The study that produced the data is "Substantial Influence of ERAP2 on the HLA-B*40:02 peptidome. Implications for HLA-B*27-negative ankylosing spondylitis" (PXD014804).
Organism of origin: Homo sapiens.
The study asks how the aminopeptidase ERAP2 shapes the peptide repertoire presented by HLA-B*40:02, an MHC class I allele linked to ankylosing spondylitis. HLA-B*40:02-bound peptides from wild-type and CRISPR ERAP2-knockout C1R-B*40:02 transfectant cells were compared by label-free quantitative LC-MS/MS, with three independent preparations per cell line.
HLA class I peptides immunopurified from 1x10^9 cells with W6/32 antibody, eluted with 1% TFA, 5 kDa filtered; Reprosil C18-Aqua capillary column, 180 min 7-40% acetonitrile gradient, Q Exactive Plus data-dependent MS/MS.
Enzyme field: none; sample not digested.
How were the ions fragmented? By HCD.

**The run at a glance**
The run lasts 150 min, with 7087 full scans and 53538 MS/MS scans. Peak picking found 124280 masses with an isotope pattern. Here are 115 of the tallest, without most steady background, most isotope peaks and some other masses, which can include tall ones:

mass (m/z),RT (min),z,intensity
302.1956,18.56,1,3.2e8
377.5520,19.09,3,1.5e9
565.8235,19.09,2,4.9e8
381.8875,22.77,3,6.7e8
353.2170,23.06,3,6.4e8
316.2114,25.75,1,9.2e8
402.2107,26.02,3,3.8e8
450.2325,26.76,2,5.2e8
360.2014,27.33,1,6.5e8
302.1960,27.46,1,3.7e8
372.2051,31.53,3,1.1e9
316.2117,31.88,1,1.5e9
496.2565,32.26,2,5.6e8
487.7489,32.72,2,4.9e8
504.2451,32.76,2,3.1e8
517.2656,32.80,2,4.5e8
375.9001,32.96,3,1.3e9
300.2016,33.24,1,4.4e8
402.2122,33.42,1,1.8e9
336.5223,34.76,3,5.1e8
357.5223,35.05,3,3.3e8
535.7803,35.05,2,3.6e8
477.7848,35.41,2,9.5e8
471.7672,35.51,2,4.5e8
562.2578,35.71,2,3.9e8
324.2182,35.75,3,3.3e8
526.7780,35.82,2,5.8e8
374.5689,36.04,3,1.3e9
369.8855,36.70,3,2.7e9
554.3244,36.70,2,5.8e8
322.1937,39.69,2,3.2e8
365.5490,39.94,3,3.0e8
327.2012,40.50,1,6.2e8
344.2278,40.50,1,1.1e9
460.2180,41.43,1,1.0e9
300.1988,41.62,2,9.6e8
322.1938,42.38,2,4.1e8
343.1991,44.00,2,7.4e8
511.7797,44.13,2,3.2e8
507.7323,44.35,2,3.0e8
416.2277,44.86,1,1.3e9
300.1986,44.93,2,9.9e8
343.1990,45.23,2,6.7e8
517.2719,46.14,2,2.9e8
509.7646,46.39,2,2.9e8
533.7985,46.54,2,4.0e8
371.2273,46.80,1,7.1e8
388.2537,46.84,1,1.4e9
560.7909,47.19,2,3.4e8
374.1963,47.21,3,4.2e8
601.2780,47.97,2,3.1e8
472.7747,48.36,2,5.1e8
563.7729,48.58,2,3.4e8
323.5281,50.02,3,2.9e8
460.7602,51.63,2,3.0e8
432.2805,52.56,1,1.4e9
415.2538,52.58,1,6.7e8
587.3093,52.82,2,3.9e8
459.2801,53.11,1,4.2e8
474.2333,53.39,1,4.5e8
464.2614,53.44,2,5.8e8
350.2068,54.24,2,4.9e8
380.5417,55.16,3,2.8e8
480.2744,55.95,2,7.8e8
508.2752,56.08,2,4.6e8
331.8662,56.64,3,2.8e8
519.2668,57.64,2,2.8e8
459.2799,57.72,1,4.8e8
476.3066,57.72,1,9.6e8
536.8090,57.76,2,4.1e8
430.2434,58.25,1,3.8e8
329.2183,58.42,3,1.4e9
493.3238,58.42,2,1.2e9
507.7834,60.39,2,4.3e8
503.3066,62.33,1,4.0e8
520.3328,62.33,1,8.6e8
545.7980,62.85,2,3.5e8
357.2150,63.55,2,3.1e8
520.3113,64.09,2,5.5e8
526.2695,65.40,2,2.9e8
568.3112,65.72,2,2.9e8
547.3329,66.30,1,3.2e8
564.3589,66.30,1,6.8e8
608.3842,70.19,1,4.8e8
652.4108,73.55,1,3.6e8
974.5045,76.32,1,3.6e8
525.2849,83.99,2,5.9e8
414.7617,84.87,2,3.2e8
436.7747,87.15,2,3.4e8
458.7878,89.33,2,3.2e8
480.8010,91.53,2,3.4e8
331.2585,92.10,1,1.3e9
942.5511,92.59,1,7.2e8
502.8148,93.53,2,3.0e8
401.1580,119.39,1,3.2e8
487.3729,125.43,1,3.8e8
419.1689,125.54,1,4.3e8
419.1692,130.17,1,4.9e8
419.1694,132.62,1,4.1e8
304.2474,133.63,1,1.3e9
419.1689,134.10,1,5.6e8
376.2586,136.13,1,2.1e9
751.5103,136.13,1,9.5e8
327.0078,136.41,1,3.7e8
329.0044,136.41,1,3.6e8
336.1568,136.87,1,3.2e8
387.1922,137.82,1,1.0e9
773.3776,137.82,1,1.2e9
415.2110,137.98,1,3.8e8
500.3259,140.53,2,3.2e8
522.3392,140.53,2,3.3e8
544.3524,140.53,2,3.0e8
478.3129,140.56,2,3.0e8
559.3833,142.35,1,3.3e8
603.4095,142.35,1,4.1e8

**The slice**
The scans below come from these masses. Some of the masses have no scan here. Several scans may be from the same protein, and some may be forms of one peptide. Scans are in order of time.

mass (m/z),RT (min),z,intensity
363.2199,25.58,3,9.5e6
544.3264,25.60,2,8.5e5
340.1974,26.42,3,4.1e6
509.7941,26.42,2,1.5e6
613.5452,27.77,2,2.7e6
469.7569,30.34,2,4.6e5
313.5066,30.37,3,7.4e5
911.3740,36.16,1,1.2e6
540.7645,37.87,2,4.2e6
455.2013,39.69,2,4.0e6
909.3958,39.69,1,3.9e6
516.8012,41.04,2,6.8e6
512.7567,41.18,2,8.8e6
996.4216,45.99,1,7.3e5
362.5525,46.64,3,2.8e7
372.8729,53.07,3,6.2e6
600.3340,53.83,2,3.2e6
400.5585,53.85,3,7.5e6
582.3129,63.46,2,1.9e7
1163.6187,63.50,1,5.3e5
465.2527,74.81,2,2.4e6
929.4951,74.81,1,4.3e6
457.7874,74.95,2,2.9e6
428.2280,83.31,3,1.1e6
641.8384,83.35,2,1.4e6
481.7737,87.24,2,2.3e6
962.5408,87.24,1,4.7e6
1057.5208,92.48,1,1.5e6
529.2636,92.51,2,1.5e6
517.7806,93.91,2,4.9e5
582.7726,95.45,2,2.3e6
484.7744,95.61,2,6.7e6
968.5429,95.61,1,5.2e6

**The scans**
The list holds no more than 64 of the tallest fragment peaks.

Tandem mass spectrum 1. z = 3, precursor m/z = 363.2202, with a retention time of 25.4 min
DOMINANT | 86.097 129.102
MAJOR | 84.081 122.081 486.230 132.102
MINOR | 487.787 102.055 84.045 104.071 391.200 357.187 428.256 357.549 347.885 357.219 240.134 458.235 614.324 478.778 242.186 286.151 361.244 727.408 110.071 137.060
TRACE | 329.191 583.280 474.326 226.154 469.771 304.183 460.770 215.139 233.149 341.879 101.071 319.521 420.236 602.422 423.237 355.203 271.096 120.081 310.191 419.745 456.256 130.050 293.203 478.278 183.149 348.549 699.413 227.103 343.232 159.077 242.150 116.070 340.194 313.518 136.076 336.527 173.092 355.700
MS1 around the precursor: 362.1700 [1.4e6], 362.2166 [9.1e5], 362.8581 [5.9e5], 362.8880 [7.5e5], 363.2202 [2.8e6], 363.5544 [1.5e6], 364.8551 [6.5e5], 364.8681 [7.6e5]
Assigned peaks: 86.097 is L/I immonium | 84.081 is K-NH3 immonium | 486.230 is b4 | 132.102 is y1 | 102.055 is E immonium | 84.045 is E-H2O immonium | 357.187 is b3 | 428.256 is b7++ | 357.219 is p-H2O+++ | 458.235 is a4 | 614.324 is b5 | 478.778 is b8++ | 242.186 is int(KI) | 286.151 is b2 | 361.244 is y3 | 727.408 is b6 | 329.191 is a3 | 474.326 is y4 | 469.771 is b8-H2O++ | 215.139 is y2-H2O | 233.149 is y2 | 602.422 is y5 | 355.203 is b6-H2O++ | 419.745 is b7-NH3++ | 293.203 is y5-NH3++ | 699.413 is a6 | 343.232 is y3-H2O
Candidate: REAEKIKTL
Probability: 99%
Runners-up: n/a
From: S1 RNA-binding domain-containing protein 1 (SRBD1, Q8N5C6)

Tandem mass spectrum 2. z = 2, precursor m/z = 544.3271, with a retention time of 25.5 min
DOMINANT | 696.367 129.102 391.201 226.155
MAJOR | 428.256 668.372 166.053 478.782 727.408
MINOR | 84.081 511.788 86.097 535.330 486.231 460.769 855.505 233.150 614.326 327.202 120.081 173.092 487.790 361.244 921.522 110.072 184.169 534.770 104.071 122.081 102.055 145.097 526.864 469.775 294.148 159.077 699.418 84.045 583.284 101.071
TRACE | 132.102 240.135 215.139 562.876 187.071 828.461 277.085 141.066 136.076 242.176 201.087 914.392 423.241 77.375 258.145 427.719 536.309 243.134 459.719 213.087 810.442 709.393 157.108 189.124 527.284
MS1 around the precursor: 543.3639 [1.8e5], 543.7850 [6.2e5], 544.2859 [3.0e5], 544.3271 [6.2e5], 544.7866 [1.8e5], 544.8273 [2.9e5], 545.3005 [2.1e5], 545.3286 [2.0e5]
Same neutral mass as scan 1, at another charge and at about the same time. Recurring here: scan 1's b4, b5, b6, b7++, b8++, y1, y2 and y3.
Assigned peaks: 428.256 is b7++ | 478.782 is b8++ | 727.408 is b6 | 84.081 is K-NH3 immonium | 86.097 is L/I immonium | 486.231 is b4 | 855.505 is b7 | 233.150 is y2 | 614.326 is b5 | 361.244 is y3 | 102.055 is E immonium | 469.775 is b8-H2O++ | 699.418 is a6 | 84.045 is E-H2O immonium | 132.102 is y1 | 215.139 is y2-H2O | 709.393 is b6-H2O
Candidate: REAEKIKTL
Probability: 99%
Runners-up: n/a
From: S1 RNA-binding domain-containing protein 1 (SRBD1, Q8N5C6)

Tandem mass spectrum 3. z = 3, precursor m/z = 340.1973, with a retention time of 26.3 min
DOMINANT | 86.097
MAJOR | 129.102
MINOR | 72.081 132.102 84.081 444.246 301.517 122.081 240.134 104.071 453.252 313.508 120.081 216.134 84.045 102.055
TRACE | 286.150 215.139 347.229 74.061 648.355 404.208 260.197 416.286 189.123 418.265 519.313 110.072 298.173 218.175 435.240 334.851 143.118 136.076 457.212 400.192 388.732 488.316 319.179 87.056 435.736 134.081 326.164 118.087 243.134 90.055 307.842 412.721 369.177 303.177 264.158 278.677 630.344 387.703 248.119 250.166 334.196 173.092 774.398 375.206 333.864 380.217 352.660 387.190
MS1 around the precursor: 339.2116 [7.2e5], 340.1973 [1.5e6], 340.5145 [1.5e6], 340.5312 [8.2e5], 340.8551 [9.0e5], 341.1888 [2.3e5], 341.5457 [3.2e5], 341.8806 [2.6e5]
Assigned peaks: 86.097 is L/I immonium | 132.102 is y1 | 84.081 is K-NH3 immonium | 444.246 is b8++ | 453.252 is y8++ | 216.134 is int(SK) | 84.045 is E-H2O immonium | 102.055 is E immonium | 215.139 is a2 | 347.229 is y3 | 74.061 is T immonium | 648.355 is y6 | 260.197 is y2 | 418.265 is y4 | 519.313 is y5 | 435.240 is b8-H2O++ | 388.732 is y7++ | 435.736 is b8-NH3++ | 243.134 is b2 | 369.177 is int(EKE-H2O) | 630.344 is y6-H2O | 334.196 is p-H2O+++ | 173.092 is int(TA) | 380.217 is y7-NH3++ | 387.190 is int(EKE)
Candidate: LEKETASKL
Probability: 99%
Runners-up: n/a
From: Intersectin-2 (ITSN2, Q9NZM3)

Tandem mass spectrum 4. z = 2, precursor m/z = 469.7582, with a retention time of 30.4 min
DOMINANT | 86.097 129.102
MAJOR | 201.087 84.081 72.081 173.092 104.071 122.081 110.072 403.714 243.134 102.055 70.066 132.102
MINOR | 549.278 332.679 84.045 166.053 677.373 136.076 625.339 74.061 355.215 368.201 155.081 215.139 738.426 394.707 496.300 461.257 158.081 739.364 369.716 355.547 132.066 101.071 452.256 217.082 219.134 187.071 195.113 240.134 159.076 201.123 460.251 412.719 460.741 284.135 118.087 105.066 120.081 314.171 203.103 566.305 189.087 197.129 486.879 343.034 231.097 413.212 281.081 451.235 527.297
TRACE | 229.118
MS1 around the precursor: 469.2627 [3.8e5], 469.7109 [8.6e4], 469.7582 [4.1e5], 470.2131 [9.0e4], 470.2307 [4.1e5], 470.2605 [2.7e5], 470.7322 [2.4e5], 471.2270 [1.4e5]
Assigned peaks: 86.097 is L/I immonium | 201.087 is b2 | 173.092 is a2 | 110.072 is H immonium | 102.055 is E immonium | 132.102 is y1 | 84.045 is E-H2O immonium | 625.339 is y5 | 738.426 is y6 | 496.300 is y4 | 369.716 is y6++ | 314.171 is b3
Candidate: AEIEHRAL
Probability: 85%
Runners-up: AELHAERI (confidence 10%)
Different peptides fit this precursor.
From: GEM-interacting protein (GMIP, Q9P107)

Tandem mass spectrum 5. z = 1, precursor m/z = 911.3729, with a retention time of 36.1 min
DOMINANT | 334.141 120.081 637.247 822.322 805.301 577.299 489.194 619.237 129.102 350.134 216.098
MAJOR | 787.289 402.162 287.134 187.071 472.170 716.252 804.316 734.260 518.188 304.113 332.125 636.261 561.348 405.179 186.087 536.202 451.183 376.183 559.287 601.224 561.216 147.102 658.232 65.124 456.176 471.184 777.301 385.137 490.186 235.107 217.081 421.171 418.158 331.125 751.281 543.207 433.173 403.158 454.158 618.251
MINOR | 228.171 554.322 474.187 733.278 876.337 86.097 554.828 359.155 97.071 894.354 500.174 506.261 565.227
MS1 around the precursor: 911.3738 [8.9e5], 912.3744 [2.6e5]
Assigned peaks: 334.141 is b3 | 120.081 is F immonium | 637.247 is b6 | 822.322 is b8 | 805.301 is b8-NH3 | 619.237 is b6-H2O | 350.134 is int(FSD) | 402.162 is int(DTNA) | 287.134 is int(TNA) | 187.071 is b2 | 804.316 is b8-H2O | 734.260 is b7-NH3 | 518.188 is b5-H2O | 304.113 is int(SDT) | 332.125 is int(FSD-H2O) | 536.202 is b5 | 451.183 is int(FSDT) | 376.183 is y4 | 561.216 is y6-NH3 | 421.171 is b4 | 418.158 is int(SDTN) | 331.125 is int(DTN) | 751.281 is b7 | 403.158 is b4-H2O | 474.187 is y5-NH3 | 733.278 is b7-H2O | 359.155 is y4-NH3 | 894.354 is p-NH3
Candidate: GEFSDTNAA
Probability: 99%
Runners-up: n/a
From: Transforming acidic coiled-coil-containing protein 1 (TACC1, O75410)

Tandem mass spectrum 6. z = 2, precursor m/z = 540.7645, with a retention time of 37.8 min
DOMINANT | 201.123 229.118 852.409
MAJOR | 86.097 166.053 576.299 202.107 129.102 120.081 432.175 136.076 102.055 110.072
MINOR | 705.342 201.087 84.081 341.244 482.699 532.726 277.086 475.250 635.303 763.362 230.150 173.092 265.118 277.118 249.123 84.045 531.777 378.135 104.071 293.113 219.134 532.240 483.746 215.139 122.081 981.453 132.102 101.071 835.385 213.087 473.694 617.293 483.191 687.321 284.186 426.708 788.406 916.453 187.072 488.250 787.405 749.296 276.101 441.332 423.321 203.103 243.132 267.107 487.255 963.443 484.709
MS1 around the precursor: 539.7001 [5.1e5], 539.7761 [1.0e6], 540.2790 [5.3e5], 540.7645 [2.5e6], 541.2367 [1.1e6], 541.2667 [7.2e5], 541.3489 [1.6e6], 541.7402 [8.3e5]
Assigned peaks: 201.123 is a2 | 229.118 is b2 | 852.409 is y7 | 576.299 is y5 | 120.081 is F immonium | 102.055 is E immonium | 705.342 is y6 | 201.087 is y2-NH3 | 84.081 is K-NH3 immonium | 475.250 is y4 | 84.045 is E-H2O immonium | 981.453 is y8 | 101.071 is Q immonium | 835.385 is y7-NH3 | 426.708 is y7++ | 963.443 is y8-H2O
Candidate: VEFETKEQA
Probability: 99%
Runners-up: n/a
From: La-related protein 7 (LARP7, Q4G0J3)

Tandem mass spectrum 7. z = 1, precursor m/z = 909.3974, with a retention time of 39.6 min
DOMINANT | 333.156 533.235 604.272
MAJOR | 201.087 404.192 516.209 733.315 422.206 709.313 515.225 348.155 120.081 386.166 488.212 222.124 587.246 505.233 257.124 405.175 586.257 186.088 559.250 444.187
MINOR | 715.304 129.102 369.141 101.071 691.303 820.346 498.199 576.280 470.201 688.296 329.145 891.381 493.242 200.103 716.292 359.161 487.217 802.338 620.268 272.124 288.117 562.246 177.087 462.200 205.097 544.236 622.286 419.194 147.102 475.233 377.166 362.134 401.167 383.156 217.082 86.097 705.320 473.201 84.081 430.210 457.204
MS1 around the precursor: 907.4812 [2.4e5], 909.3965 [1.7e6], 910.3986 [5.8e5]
Assigned peaks: 333.156 is int(FGQ) | 533.235 is b5 | 604.272 is b6 | 201.087 is b2 | 404.192 is int(FGQA) | 516.209 is b5-NH3 | 733.315 is b7 | 709.313 is y7 | 515.225 is b5-H2O | 348.155 is b3 | 120.081 is F immonium | 386.166 is int(GQAE) | 587.246 is b6-NH3 | 257.124 is int(GQA) | 405.175 is b4 | 586.257 is b6-H2O | 186.088 is int(GQ) | 715.304 is b7-H2O | 101.071 is Q immonium | 691.303 is y7-H2O | 820.346 is b8 | 576.280 is a6 | 329.145 is int(QAE) | 891.381 is p-H2O | 200.103 is int(QA) | 716.292 is b7-NH3 | 487.217 is y5-H2O | 802.338 is b8-H2O | 288.117 is y3-H2O | 562.246 is y6 | 177.087 is y2 | 462.200 is int(EFGQ) | 205.097 is int(FG) | 544.236 is y6-H2O | 377.166 is y4 | 217.082 is int(ES) | 705.320 is a7
Candidate: AEFGQAESA
Probability: 99%
Runners-up: n/a
From: 26S proteasome non-ATPase regulatory subunit 4 (PSMD4, P55036)

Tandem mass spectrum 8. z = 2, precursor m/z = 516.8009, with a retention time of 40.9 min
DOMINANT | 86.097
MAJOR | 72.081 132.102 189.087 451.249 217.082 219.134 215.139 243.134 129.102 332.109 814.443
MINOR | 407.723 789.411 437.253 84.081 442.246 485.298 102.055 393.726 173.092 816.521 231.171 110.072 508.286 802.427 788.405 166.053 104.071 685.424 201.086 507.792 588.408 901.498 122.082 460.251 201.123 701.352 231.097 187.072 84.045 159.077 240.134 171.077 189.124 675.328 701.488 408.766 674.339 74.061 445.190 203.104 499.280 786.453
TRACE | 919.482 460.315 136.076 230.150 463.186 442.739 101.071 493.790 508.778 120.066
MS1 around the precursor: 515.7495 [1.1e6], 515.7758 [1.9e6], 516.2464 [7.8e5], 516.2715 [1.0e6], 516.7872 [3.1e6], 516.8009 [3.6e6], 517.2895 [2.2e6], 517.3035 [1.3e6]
Assigned peaks: 86.097 is L/I immonium | 72.081 is V immonium | 132.102 is y1 | 189.087 is a2 | 451.249 is b8++ | 217.082 is b2 | 332.109 is b3 | 84.081 is K-NH3 immonium | 442.246 is b8-H2O++ | 102.055 is E immonium | 816.521 is y7 | 231.171 is y2 | 508.286 is p-NH3++ | 802.427 is b7 | 507.792 is p-H2O++ | 588.408 is y5 | 901.498 is b8 | 84.045 is E-H2O immonium | 701.488 is y6 | 408.766 is y7++ | 674.339 is b6 | 74.061 is T immonium | 445.190 is b4 | 460.315 is y4 | 230.150 is int(KT) | 442.739 is b8-NH3++
Candidate: SEDLKTKVL
Probability: 99%
Runners-up: n/a
From: Exocyst complex component 3 (EXOC3, O60645)

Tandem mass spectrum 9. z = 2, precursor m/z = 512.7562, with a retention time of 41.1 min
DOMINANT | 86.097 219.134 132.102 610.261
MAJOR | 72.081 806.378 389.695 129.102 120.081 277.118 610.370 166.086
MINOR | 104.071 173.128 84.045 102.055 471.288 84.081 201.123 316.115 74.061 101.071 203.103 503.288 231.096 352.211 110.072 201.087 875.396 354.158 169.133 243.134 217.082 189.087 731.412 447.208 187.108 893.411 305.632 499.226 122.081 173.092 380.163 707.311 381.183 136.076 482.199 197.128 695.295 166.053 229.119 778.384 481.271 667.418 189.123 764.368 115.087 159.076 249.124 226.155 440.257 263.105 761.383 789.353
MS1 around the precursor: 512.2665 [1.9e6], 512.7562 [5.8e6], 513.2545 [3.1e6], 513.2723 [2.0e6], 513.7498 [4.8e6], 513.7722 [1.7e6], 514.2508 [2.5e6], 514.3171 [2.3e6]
Assigned peaks: 86.097 is L/I immonium | 219.134 is y2 | 132.102 is y1 | 610.261 is b5 | 72.081 is V immonium | 806.378 is b7 | 84.045 is E-H2O immonium | 102.055 is E immonium | 201.123 is y2-H2O | 74.061 is a1 | 101.071 is Q immonium | 203.103 is a2 | 231.096 is b2 | 110.072 is H immonium | 875.396 is b8-H2O | 354.158 is b6++ | 169.133 is int(PV-CO) | 447.208 is b8++ | 187.108 is int(VS) | 893.411 is b8 | 305.632 is b5++ | 707.311 is b6 | 482.199 is b4 | 197.128 is int(PV) | 778.384 is a7 | 789.353 is b7-NH3
Candidate: TENHQPVSL
Probability: 99%
Runners-up: n/a
From: Zinc finger protein 75A (ZNF75A, Q96N20)

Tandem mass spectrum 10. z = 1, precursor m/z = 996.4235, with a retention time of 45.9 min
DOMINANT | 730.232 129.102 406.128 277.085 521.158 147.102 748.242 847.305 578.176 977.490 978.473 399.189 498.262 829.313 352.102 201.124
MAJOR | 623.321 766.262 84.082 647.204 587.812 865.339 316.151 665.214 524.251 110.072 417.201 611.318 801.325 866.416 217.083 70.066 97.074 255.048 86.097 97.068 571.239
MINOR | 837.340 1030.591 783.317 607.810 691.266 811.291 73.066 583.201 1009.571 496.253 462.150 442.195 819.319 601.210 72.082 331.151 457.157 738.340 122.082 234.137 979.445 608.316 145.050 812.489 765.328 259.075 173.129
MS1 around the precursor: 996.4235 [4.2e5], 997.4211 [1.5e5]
Assigned peaks: 406.128 is b3 | 277.085 is b2 | 521.158 is b4 | 748.242 is b7-H2O | 847.305 is b8-H2O | 578.176 is b5 | 766.262 is b7 | 647.204 is b6-H2O | 865.339 is b8 | 665.214 is b6 | 801.325 is b8-CH4SO | 86.097 is L/I immonium | 837.340 is a8 | 601.210 is b6-CH4SO | 72.082 is V immonium | 457.157 is b4-CH4SO
Candidate: M(ox)EEDGSTVL
Probability: 99%
Runners-up: n/a
From: Transforming acidic coiled-coil-containing protein 1 (TACC1, O75410)

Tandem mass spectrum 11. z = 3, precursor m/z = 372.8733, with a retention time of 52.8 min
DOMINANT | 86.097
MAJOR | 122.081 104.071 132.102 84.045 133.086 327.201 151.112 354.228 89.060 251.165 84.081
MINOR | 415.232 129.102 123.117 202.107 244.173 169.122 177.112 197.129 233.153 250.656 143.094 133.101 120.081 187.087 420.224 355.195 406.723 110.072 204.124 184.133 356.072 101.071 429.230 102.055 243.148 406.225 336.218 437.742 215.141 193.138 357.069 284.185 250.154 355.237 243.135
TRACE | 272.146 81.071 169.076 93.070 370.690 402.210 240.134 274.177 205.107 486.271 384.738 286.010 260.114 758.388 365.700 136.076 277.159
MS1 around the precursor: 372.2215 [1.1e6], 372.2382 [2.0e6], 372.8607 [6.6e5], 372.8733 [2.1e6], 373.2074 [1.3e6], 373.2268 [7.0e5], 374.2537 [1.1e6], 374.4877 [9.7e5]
Assigned peaks: none made
Candidate: no confident match

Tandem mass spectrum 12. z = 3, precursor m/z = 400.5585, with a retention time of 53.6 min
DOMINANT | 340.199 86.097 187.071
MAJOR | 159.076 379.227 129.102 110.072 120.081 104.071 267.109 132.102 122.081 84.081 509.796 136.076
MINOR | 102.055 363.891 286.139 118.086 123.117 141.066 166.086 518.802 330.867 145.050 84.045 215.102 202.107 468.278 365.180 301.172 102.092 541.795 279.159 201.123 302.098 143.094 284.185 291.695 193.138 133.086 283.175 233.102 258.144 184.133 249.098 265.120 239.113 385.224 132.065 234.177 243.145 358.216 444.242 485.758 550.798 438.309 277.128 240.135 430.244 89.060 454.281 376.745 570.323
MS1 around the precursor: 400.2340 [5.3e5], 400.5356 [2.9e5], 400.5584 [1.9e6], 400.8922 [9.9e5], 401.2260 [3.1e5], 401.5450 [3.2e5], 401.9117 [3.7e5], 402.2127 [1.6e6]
Assigned peaks: 86.097 is L/I immonium | 379.227 is p-CH4SO+++ | 110.072 is H immonium | 267.109 is b2 | 84.081 is K-NH3 immonium | 102.055 is E immonium | 118.086 is y1 | 84.045 is E-H2O immonium | 468.278 is b7++ | 541.795 is b8++ | 201.123 is y2-CH4SO | 249.098 is b2-H2O | 265.120 is y2 | 239.113 is a2
Candidate: HEWKKLIM(ox)V
Probability: 90%
Runners-up: n/a
From: Ribonuclease T2 (RNASET2, O00584)

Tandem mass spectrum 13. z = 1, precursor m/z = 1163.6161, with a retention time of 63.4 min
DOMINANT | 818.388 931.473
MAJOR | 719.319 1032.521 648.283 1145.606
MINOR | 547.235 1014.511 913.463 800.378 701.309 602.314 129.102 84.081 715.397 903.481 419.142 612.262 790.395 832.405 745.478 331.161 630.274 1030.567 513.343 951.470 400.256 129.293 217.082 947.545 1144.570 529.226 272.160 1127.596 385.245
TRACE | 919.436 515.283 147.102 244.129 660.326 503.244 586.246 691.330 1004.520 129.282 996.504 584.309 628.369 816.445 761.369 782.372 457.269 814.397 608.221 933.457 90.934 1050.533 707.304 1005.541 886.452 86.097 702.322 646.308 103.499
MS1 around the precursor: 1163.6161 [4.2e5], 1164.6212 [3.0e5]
Assigned peaks: 818.388 is b8 | 931.473 is b9 | 719.319 is b7 | 1032.521 is b10 | 648.283 is b6 | 1145.606 is p-H2O | 547.235 is b5 | 1014.511 is b10-H2O | 913.463 is b9-H2O | 800.378 is b8-H2O | 701.309 is b7-H2O | 84.081 is K-NH3 immonium | 903.481 is a9 | 419.142 is b4 | 790.395 is a8 | 745.478 is y7 | 331.161 is int(SDK) | 630.274 is b6-H2O | 400.256 is int(KTAV) | 217.082 is b2 | 947.545 is y9 | 529.226 is b5-H2O | 272.160 is int(TAV) | 385.245 is int(TAVL) | 244.129 is int(DK) | 691.330 is a7 | 1004.520 is a10 | 86.097 is L/I immonium
Candidate: SESDKTAVLTL
Probability: 99%
Runners-up: n/a
From: Transforming acidic coiled-coil-containing protein 1 (TACC1, O75410)

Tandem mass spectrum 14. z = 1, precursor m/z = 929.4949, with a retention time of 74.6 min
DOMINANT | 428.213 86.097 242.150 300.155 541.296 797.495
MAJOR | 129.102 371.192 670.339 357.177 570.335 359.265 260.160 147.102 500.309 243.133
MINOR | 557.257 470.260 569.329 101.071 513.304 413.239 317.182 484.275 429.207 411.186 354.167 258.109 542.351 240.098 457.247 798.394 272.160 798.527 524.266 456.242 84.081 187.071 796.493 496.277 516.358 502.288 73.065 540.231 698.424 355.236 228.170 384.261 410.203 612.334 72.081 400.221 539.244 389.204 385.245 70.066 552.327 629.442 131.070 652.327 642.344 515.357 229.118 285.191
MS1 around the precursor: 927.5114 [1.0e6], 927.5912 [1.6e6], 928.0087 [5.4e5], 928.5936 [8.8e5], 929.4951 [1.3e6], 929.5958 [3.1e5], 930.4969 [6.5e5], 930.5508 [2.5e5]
Assigned peaks: 428.213 is b4 | 86.097 is L/I immonium | 242.150 is y2-H2O | 300.155 is b3 | 541.296 is b5 | 371.192 is y3-H2O | 670.339 is b6 | 357.177 is int(DIQ) | 260.160 is y2 | 470.260 is int(DIQI) | 101.071 is Q immonium | 513.304 is a5 | 484.275 is y4-H2O | 411.186 is b4-NH3 | 798.394 is b7 | 272.160 is a3 | 524.266 is b5-NH3 | 187.071 is b2 | 502.288 is y4 | 355.236 is int(IQI) | 410.203 is b4-H2O | 612.334 is y5-H2O | 400.221 is a4 | 389.204 is y3 | 652.327 is b6-H2O | 642.344 is a6
Candidate: ADIQIEQL
Probability: 90%
Runners-up: n/a

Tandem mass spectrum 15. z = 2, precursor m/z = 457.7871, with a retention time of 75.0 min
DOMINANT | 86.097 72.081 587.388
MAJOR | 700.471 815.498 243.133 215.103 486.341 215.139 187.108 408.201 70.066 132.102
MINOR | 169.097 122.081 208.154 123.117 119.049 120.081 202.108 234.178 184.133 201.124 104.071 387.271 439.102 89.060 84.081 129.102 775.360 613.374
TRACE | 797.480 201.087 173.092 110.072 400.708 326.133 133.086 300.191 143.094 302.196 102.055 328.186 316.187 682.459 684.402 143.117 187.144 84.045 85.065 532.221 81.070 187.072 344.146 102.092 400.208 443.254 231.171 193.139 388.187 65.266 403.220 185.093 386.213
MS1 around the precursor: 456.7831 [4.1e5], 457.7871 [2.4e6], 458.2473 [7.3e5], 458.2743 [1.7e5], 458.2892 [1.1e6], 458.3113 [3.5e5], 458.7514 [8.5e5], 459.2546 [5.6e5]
Assigned peaks: 86.097 is L/I immonium | 72.081 is V immonium | 587.388 is y5 | 700.471 is y6 | 815.498 is y7 | 215.103 is b2 | 486.341 is y4 | 215.139 is int(LT) | 187.108 is a2 | 132.102 is y1 | 201.124 is int(TV) | 387.271 is y3 | 797.480 is y7-H2O | 300.191 is a3 | 328.186 is b3 | 682.459 is y6-H2O | 684.402 is b6 | 187.144 is int(LT-CO) | 231.171 is y2
Candidate: VDLTVRVL
Probability: 99%
Runners-up: n/a
From: Cullin-3 (CUL3, Q13618)

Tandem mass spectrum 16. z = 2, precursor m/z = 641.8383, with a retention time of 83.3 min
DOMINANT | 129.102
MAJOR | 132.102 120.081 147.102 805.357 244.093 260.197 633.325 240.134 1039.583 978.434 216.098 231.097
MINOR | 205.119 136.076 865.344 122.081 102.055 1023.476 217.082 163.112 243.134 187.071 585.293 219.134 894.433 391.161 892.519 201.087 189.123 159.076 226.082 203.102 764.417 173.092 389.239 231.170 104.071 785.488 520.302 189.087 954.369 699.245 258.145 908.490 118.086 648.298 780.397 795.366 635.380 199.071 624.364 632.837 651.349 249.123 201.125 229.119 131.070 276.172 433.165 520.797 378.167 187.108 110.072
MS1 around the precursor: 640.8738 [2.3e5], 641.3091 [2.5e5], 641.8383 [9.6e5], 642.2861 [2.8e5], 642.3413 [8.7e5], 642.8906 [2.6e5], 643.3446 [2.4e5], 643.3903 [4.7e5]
Assigned peaks: 132.102 is y1 | 120.081 is F immonium | 244.093 is b2 | 260.197 is y2 | 633.325 is p-NH3++ | 1039.583 is y8 | 216.098 is a2 | 102.055 is E immonium | 1023.476 is b8 | 894.433 is b7 | 391.161 is b3 | 892.519 is y7 | 226.082 is b2-H2O | 764.417 is y6 | 389.239 is y3 | 648.298 is b5 | 795.366 is b6 | 635.380 is y5 | 632.837 is p-H2O++
Candidate: NEFKEFVEKL
Probability: 99%
Runners-up: n/a
From: General transcription factor 3C polypeptide 1 (GTF3C1, Q12789)

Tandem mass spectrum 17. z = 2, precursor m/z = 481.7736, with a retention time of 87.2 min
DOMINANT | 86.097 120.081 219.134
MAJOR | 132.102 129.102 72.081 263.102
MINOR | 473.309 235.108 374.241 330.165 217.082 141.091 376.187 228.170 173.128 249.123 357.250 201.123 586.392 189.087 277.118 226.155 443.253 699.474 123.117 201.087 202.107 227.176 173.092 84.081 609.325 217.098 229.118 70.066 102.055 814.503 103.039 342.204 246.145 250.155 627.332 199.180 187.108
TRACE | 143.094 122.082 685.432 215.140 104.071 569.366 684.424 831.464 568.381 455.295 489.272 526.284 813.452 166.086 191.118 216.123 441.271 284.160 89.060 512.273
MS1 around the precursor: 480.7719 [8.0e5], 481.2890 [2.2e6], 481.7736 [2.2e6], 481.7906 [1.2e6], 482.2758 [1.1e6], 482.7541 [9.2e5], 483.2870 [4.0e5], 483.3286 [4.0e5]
Assigned peaks: 86.097 is L/I immonium | 219.134 is y2 | 132.102 is y1 | 72.081 is V immonium | 330.165 is b3 | 217.082 is b2 | 201.123 is y2-H2O | 189.087 is a2 | 443.253 is b4 | 102.055 is E immonium | 627.332 is b6-H2O | 526.284 is b5-H2O
Candidate: SELLTTVSL
Probability: 99%
Runners-up: n/a
From: General transcription factor 3C polypeptide 1 (GTF3C1, Q12789)

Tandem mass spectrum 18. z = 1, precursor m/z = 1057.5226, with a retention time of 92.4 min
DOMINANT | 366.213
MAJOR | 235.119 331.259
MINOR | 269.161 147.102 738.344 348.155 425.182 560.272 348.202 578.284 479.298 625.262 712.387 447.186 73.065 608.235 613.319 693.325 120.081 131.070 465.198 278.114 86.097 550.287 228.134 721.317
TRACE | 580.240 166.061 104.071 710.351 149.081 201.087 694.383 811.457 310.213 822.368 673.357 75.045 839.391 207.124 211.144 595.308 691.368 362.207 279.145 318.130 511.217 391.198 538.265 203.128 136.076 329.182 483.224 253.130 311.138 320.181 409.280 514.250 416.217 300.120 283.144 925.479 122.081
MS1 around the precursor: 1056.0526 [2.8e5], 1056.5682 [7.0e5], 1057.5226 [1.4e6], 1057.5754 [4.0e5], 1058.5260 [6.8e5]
Assigned peaks: 738.344 is b6 | 348.155 is b3 | 625.262 is b5 | 608.235 is b5-NH3 | 120.081 is F immonium | 86.097 is L/I immonium | 721.317 is b6-NH3 | 710.351 is a6 | 201.087 is b2 | 822.368 is b7-NH3 | 839.391 is b7 | 511.217 is b4 | 136.076 is Y immonium | 483.224 is a4 | 320.181 is y3
Candidate: AEFYNITSL
Probability: 99%
Runners-up: n/a
From: BTB/POZ domain-containing protein KCTD5 (KCTD5, Q9NXV2)

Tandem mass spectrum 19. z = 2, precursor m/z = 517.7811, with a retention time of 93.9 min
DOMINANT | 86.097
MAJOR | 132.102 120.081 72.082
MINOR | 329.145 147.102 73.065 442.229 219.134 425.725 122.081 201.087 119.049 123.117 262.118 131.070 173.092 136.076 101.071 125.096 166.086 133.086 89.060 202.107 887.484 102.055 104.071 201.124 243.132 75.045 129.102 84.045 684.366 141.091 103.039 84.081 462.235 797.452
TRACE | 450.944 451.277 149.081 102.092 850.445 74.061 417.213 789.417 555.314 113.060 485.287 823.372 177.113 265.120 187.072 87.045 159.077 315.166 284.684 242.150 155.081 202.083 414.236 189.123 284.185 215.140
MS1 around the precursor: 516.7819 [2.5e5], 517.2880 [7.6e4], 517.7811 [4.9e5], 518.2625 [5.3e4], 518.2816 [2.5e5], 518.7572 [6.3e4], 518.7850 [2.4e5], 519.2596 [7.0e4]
Assigned peaks: 86.097 is L/I immonium | 132.102 is y1 | 120.081 is F immonium | 329.145 is b3 | 442.229 is b4 | 219.134 is y2 | 201.087 is b2 | 262.118 is int(FN) | 173.092 is a2 | 101.071 is Q immonium | 102.055 is E immonium | 201.124 is y2-H2O | 84.045 is E-H2O immonium | 684.366 is b6-H2O | 462.235 is y4-H2O | 555.314 is b5 | 315.166 is y3-H2O | 242.150 is int(QL) | 202.083 is int(NS) | 414.236 is a4
Candidate: AEQLIFNSL
Probability: 99%
Runners-up: n/a
From: Intersectin-2 (ITSN2, Q9NZM3)

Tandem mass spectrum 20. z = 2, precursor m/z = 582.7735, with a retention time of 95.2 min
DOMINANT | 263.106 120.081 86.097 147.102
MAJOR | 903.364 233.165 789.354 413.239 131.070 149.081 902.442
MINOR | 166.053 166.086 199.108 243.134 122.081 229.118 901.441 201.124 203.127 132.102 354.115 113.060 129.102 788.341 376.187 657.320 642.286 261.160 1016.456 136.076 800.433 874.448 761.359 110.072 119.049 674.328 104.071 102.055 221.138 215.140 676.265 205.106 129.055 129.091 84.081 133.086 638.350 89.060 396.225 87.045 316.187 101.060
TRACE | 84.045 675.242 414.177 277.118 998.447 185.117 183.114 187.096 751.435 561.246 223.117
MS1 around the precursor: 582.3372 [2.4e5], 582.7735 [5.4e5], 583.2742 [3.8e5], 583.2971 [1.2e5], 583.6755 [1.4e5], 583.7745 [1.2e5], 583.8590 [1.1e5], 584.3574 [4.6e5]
Assigned peaks: 263.106 is y2 | 120.081 is F immonium | 86.097 is L/I immonium | 789.354 is b6 | 902.442 is b7 | 166.053 is y1 | 199.108 is y2-CH4SO | 229.118 is b2 | 201.124 is a2 | 376.187 is b3 | 642.286 is b5 | 874.448 is a7 | 761.359 is a6 | 110.072 is H immonium | 102.055 is E immonium | 84.045 is E-H2O immonium | 414.177 is int(FEH) | 561.246 is int(FEHF)
Candidate: LDFEHFLPM(ox)
Probability: 99%
Runners-up: n/a
From: Myosin light polypeptide 6 (MYL6, P60660)

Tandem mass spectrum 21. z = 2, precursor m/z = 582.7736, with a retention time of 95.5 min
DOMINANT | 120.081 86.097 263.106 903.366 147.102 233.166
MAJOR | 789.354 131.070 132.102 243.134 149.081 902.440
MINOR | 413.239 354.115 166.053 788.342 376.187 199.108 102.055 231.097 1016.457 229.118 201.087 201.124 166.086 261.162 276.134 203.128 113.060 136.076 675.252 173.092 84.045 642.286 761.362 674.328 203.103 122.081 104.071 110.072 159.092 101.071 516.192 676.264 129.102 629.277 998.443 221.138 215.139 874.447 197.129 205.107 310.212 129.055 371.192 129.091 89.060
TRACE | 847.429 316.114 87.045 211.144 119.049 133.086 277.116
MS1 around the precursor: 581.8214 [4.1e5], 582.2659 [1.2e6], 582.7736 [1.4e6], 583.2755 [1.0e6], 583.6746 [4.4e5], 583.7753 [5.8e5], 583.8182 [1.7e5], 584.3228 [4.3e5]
The same precursor as scan 20 and at about the same time. Recurring here: scan 20's b2, b3, b5, b6, b7, y1 and y2.
Assigned peaks: 120.081 is F immonium | 86.097 is L/I immonium | 263.106 is y2 | 789.354 is b6 | 902.440 is b7 | 166.053 is y1 | 376.187 is b3 | 199.108 is y2-CH4SO | 102.055 is E immonium | 229.118 is b2 | 201.124 is a2 | 84.045 is E-H2O immonium | 642.286 is b5 | 761.362 is a6 | 110.072 is H immonium | 874.447 is a7
Candidate: LDFEHFLPM(ox)
Probability: 99%
Runners-up: n/a
From: Myosin light polypeptide 6 (MYL6, P60660)

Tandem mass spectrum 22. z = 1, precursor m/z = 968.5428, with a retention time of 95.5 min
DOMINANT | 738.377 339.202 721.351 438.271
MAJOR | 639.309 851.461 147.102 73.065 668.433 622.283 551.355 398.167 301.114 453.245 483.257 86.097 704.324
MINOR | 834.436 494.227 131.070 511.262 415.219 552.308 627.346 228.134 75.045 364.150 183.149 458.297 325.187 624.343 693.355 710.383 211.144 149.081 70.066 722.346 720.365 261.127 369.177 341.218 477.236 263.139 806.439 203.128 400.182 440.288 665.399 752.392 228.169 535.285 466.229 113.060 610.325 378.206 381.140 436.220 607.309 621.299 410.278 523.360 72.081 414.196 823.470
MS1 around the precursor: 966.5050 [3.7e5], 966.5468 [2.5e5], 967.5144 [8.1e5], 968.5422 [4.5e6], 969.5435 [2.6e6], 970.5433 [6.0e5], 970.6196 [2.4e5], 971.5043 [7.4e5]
Assigned peaks: 738.377 is b7 | 339.202 is int(PLQ) | 721.351 is b7-NH3 | 438.271 is int(PLQV) | 639.309 is b6 | 851.461 is b8 | 668.433 is y6 | 622.283 is b6-NH3 | 551.355 is int(PLQVL) | 398.167 is b4 | 301.114 is b3 | 453.245 is int(NPLQ) | 86.097 is L/I immonium | 834.436 is b8-NH3 | 494.227 is b5-NH3 | 228.134 is int(QV) | 183.149 is int(PL-CO) | 458.297 is y4 | 325.187 is int(NPL) | 710.383 is a7 | 211.144 is int(PL) | 70.066 is P immonium | 720.365 is b7-H2O | 341.218 is int(LQV) | 440.288 is y4-H2O | 381.140 is b4-NH3 | 621.299 is b6-H2O | 72.081 is V immonium | 823.470 is a8
Candidate: GENPLQVLV
Probability: 99%
Runners-up: n/a
From: Small ribosomal subunit protein uS7 (RPS5, P46782)

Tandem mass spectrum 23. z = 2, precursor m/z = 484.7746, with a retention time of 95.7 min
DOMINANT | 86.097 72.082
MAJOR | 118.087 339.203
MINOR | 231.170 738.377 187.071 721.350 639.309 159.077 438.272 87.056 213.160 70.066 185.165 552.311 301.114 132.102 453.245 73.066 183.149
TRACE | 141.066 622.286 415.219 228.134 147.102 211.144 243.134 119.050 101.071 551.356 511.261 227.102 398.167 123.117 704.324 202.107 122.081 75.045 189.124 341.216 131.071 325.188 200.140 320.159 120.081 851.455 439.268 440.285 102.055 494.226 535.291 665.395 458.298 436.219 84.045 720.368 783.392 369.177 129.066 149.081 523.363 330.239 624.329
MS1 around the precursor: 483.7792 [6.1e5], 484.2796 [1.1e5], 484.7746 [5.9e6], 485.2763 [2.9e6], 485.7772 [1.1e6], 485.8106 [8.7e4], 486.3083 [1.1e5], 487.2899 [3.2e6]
The same neutral mass as scan 22, at another charge and at about the same time. Shared peaks include scan 22's b3, b4, b6, b7, b8 and y4.
Assigned peaks: 86.097 is L/I immonium | 72.082 is V immonium | 118.087 is y1 | 339.203 is int(PLQ) | 231.170 is y2 | 738.377 is b7 | 187.071 is b2 | 721.350 is b7-NH3 | 639.309 is b6 | 159.077 is a2 | 438.272 is int(PLQV) | 87.056 is N immonium | 213.160 is y2-H2O | 70.066 is P immonium | 301.114 is b3 | 453.245 is int(NPLQ) | 183.149 is int(PL-CO) | 622.286 is b6-NH3 | 228.134 is int(QV) | 211.144 is int(PL) | 101.071 is Q immonium | 551.356 is int(PLQVL) | 398.167 is b4 | 341.216 is int(LQV) | 325.188 is int(NPL) | 200.140 is int(QV-CO) | 851.455 is b8 | 440.285 is y4-H2O | 102.055 is E immonium | 494.226 is b5-NH3 | 458.298 is y4 | 84.045 is E-H2O immonium | 720.368 is b7-H2O | 330.239 is y3
Candidate: GENPLQVLV
Probability: 99%
Runners-up: n/a
From: Small ribosomal subunit protein uS7 (RPS5, P46782)

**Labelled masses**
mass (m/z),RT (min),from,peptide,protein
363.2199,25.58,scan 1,REAEKIKTL,SRBD1
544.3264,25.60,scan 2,REAEKIKTL,SRBD1
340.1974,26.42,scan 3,LEKETASKL,ITSN2
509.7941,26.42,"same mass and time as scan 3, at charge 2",LEKETASKL,ITSN2
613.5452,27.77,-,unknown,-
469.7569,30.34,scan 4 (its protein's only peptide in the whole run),AEIEHRAL,GMIP (rests on one peptide)
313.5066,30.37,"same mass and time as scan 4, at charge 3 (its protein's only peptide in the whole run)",AEIEHRAL,GMIP (rests on one peptide)
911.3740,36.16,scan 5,GEFSDTNAA,TACC1
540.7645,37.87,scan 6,VEFETKEQA,LARP7
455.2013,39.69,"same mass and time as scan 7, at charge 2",AEFGQAESA,PSMD4
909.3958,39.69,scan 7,AEFGQAESA,PSMD4
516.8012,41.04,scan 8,SEDLKTKVL,EXOC3
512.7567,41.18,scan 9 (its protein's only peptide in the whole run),TENHQPVSL,ZNF75A (rests on one peptide)
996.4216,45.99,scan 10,M(ox)EEDGSTVL,TACC1
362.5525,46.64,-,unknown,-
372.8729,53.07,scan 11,unknown,-
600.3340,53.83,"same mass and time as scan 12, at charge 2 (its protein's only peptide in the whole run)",HEWKKLIM(ox)V,RNASET2 (rests on one peptide)
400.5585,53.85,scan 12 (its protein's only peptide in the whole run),HEWKKLIM(ox)V,RNASET2 (rests on one peptide)
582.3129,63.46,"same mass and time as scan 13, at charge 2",SESDKTAVLTL,TACC1
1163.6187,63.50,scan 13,SESDKTAVLTL,TACC1
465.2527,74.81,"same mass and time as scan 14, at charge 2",ADIQIEQL,-
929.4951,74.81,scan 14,ADIQIEQL,-
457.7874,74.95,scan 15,VDLTVRVL,CUL3
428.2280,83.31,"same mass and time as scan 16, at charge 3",NEFKEFVEKL,GTF3C1
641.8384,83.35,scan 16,NEFKEFVEKL,GTF3C1
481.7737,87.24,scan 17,SELLTTVSL,GTF3C1
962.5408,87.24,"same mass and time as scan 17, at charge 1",SELLTTVSL,GTF3C1
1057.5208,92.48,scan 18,AEFYNITSL,KCTD5
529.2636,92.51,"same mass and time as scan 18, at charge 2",AEFYNITSL,KCTD5
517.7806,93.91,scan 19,AEQLIFNSL,ITSN2
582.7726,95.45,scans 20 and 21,LDFEHFLPM(ox),MYL6
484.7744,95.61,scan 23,GENPLQVLV,RPS5
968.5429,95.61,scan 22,GENPLQVLV,RPS5

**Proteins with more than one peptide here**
- Scans 3 and 19: 2 peptides of Intersectin-2 (ITSN2, Q9NZM3). These scans cover residues 602-610 and 1418-1426 of its 1697 residues.
- Scans 5, 10 and 13: 3 peptides of Transforming acidic coiled-coil-containing protein 1 (TACC1, O75410). These scans cover residues 245-253, 563-571 and 599-609 of its 805 residues.
- Scans 16 and 17: 2 peptides of General transcription factor 3C polypeptide 1 (GTF3C1, Q12789). These scans cover residues 450-458 and 1365-1374 of its 2109 residues.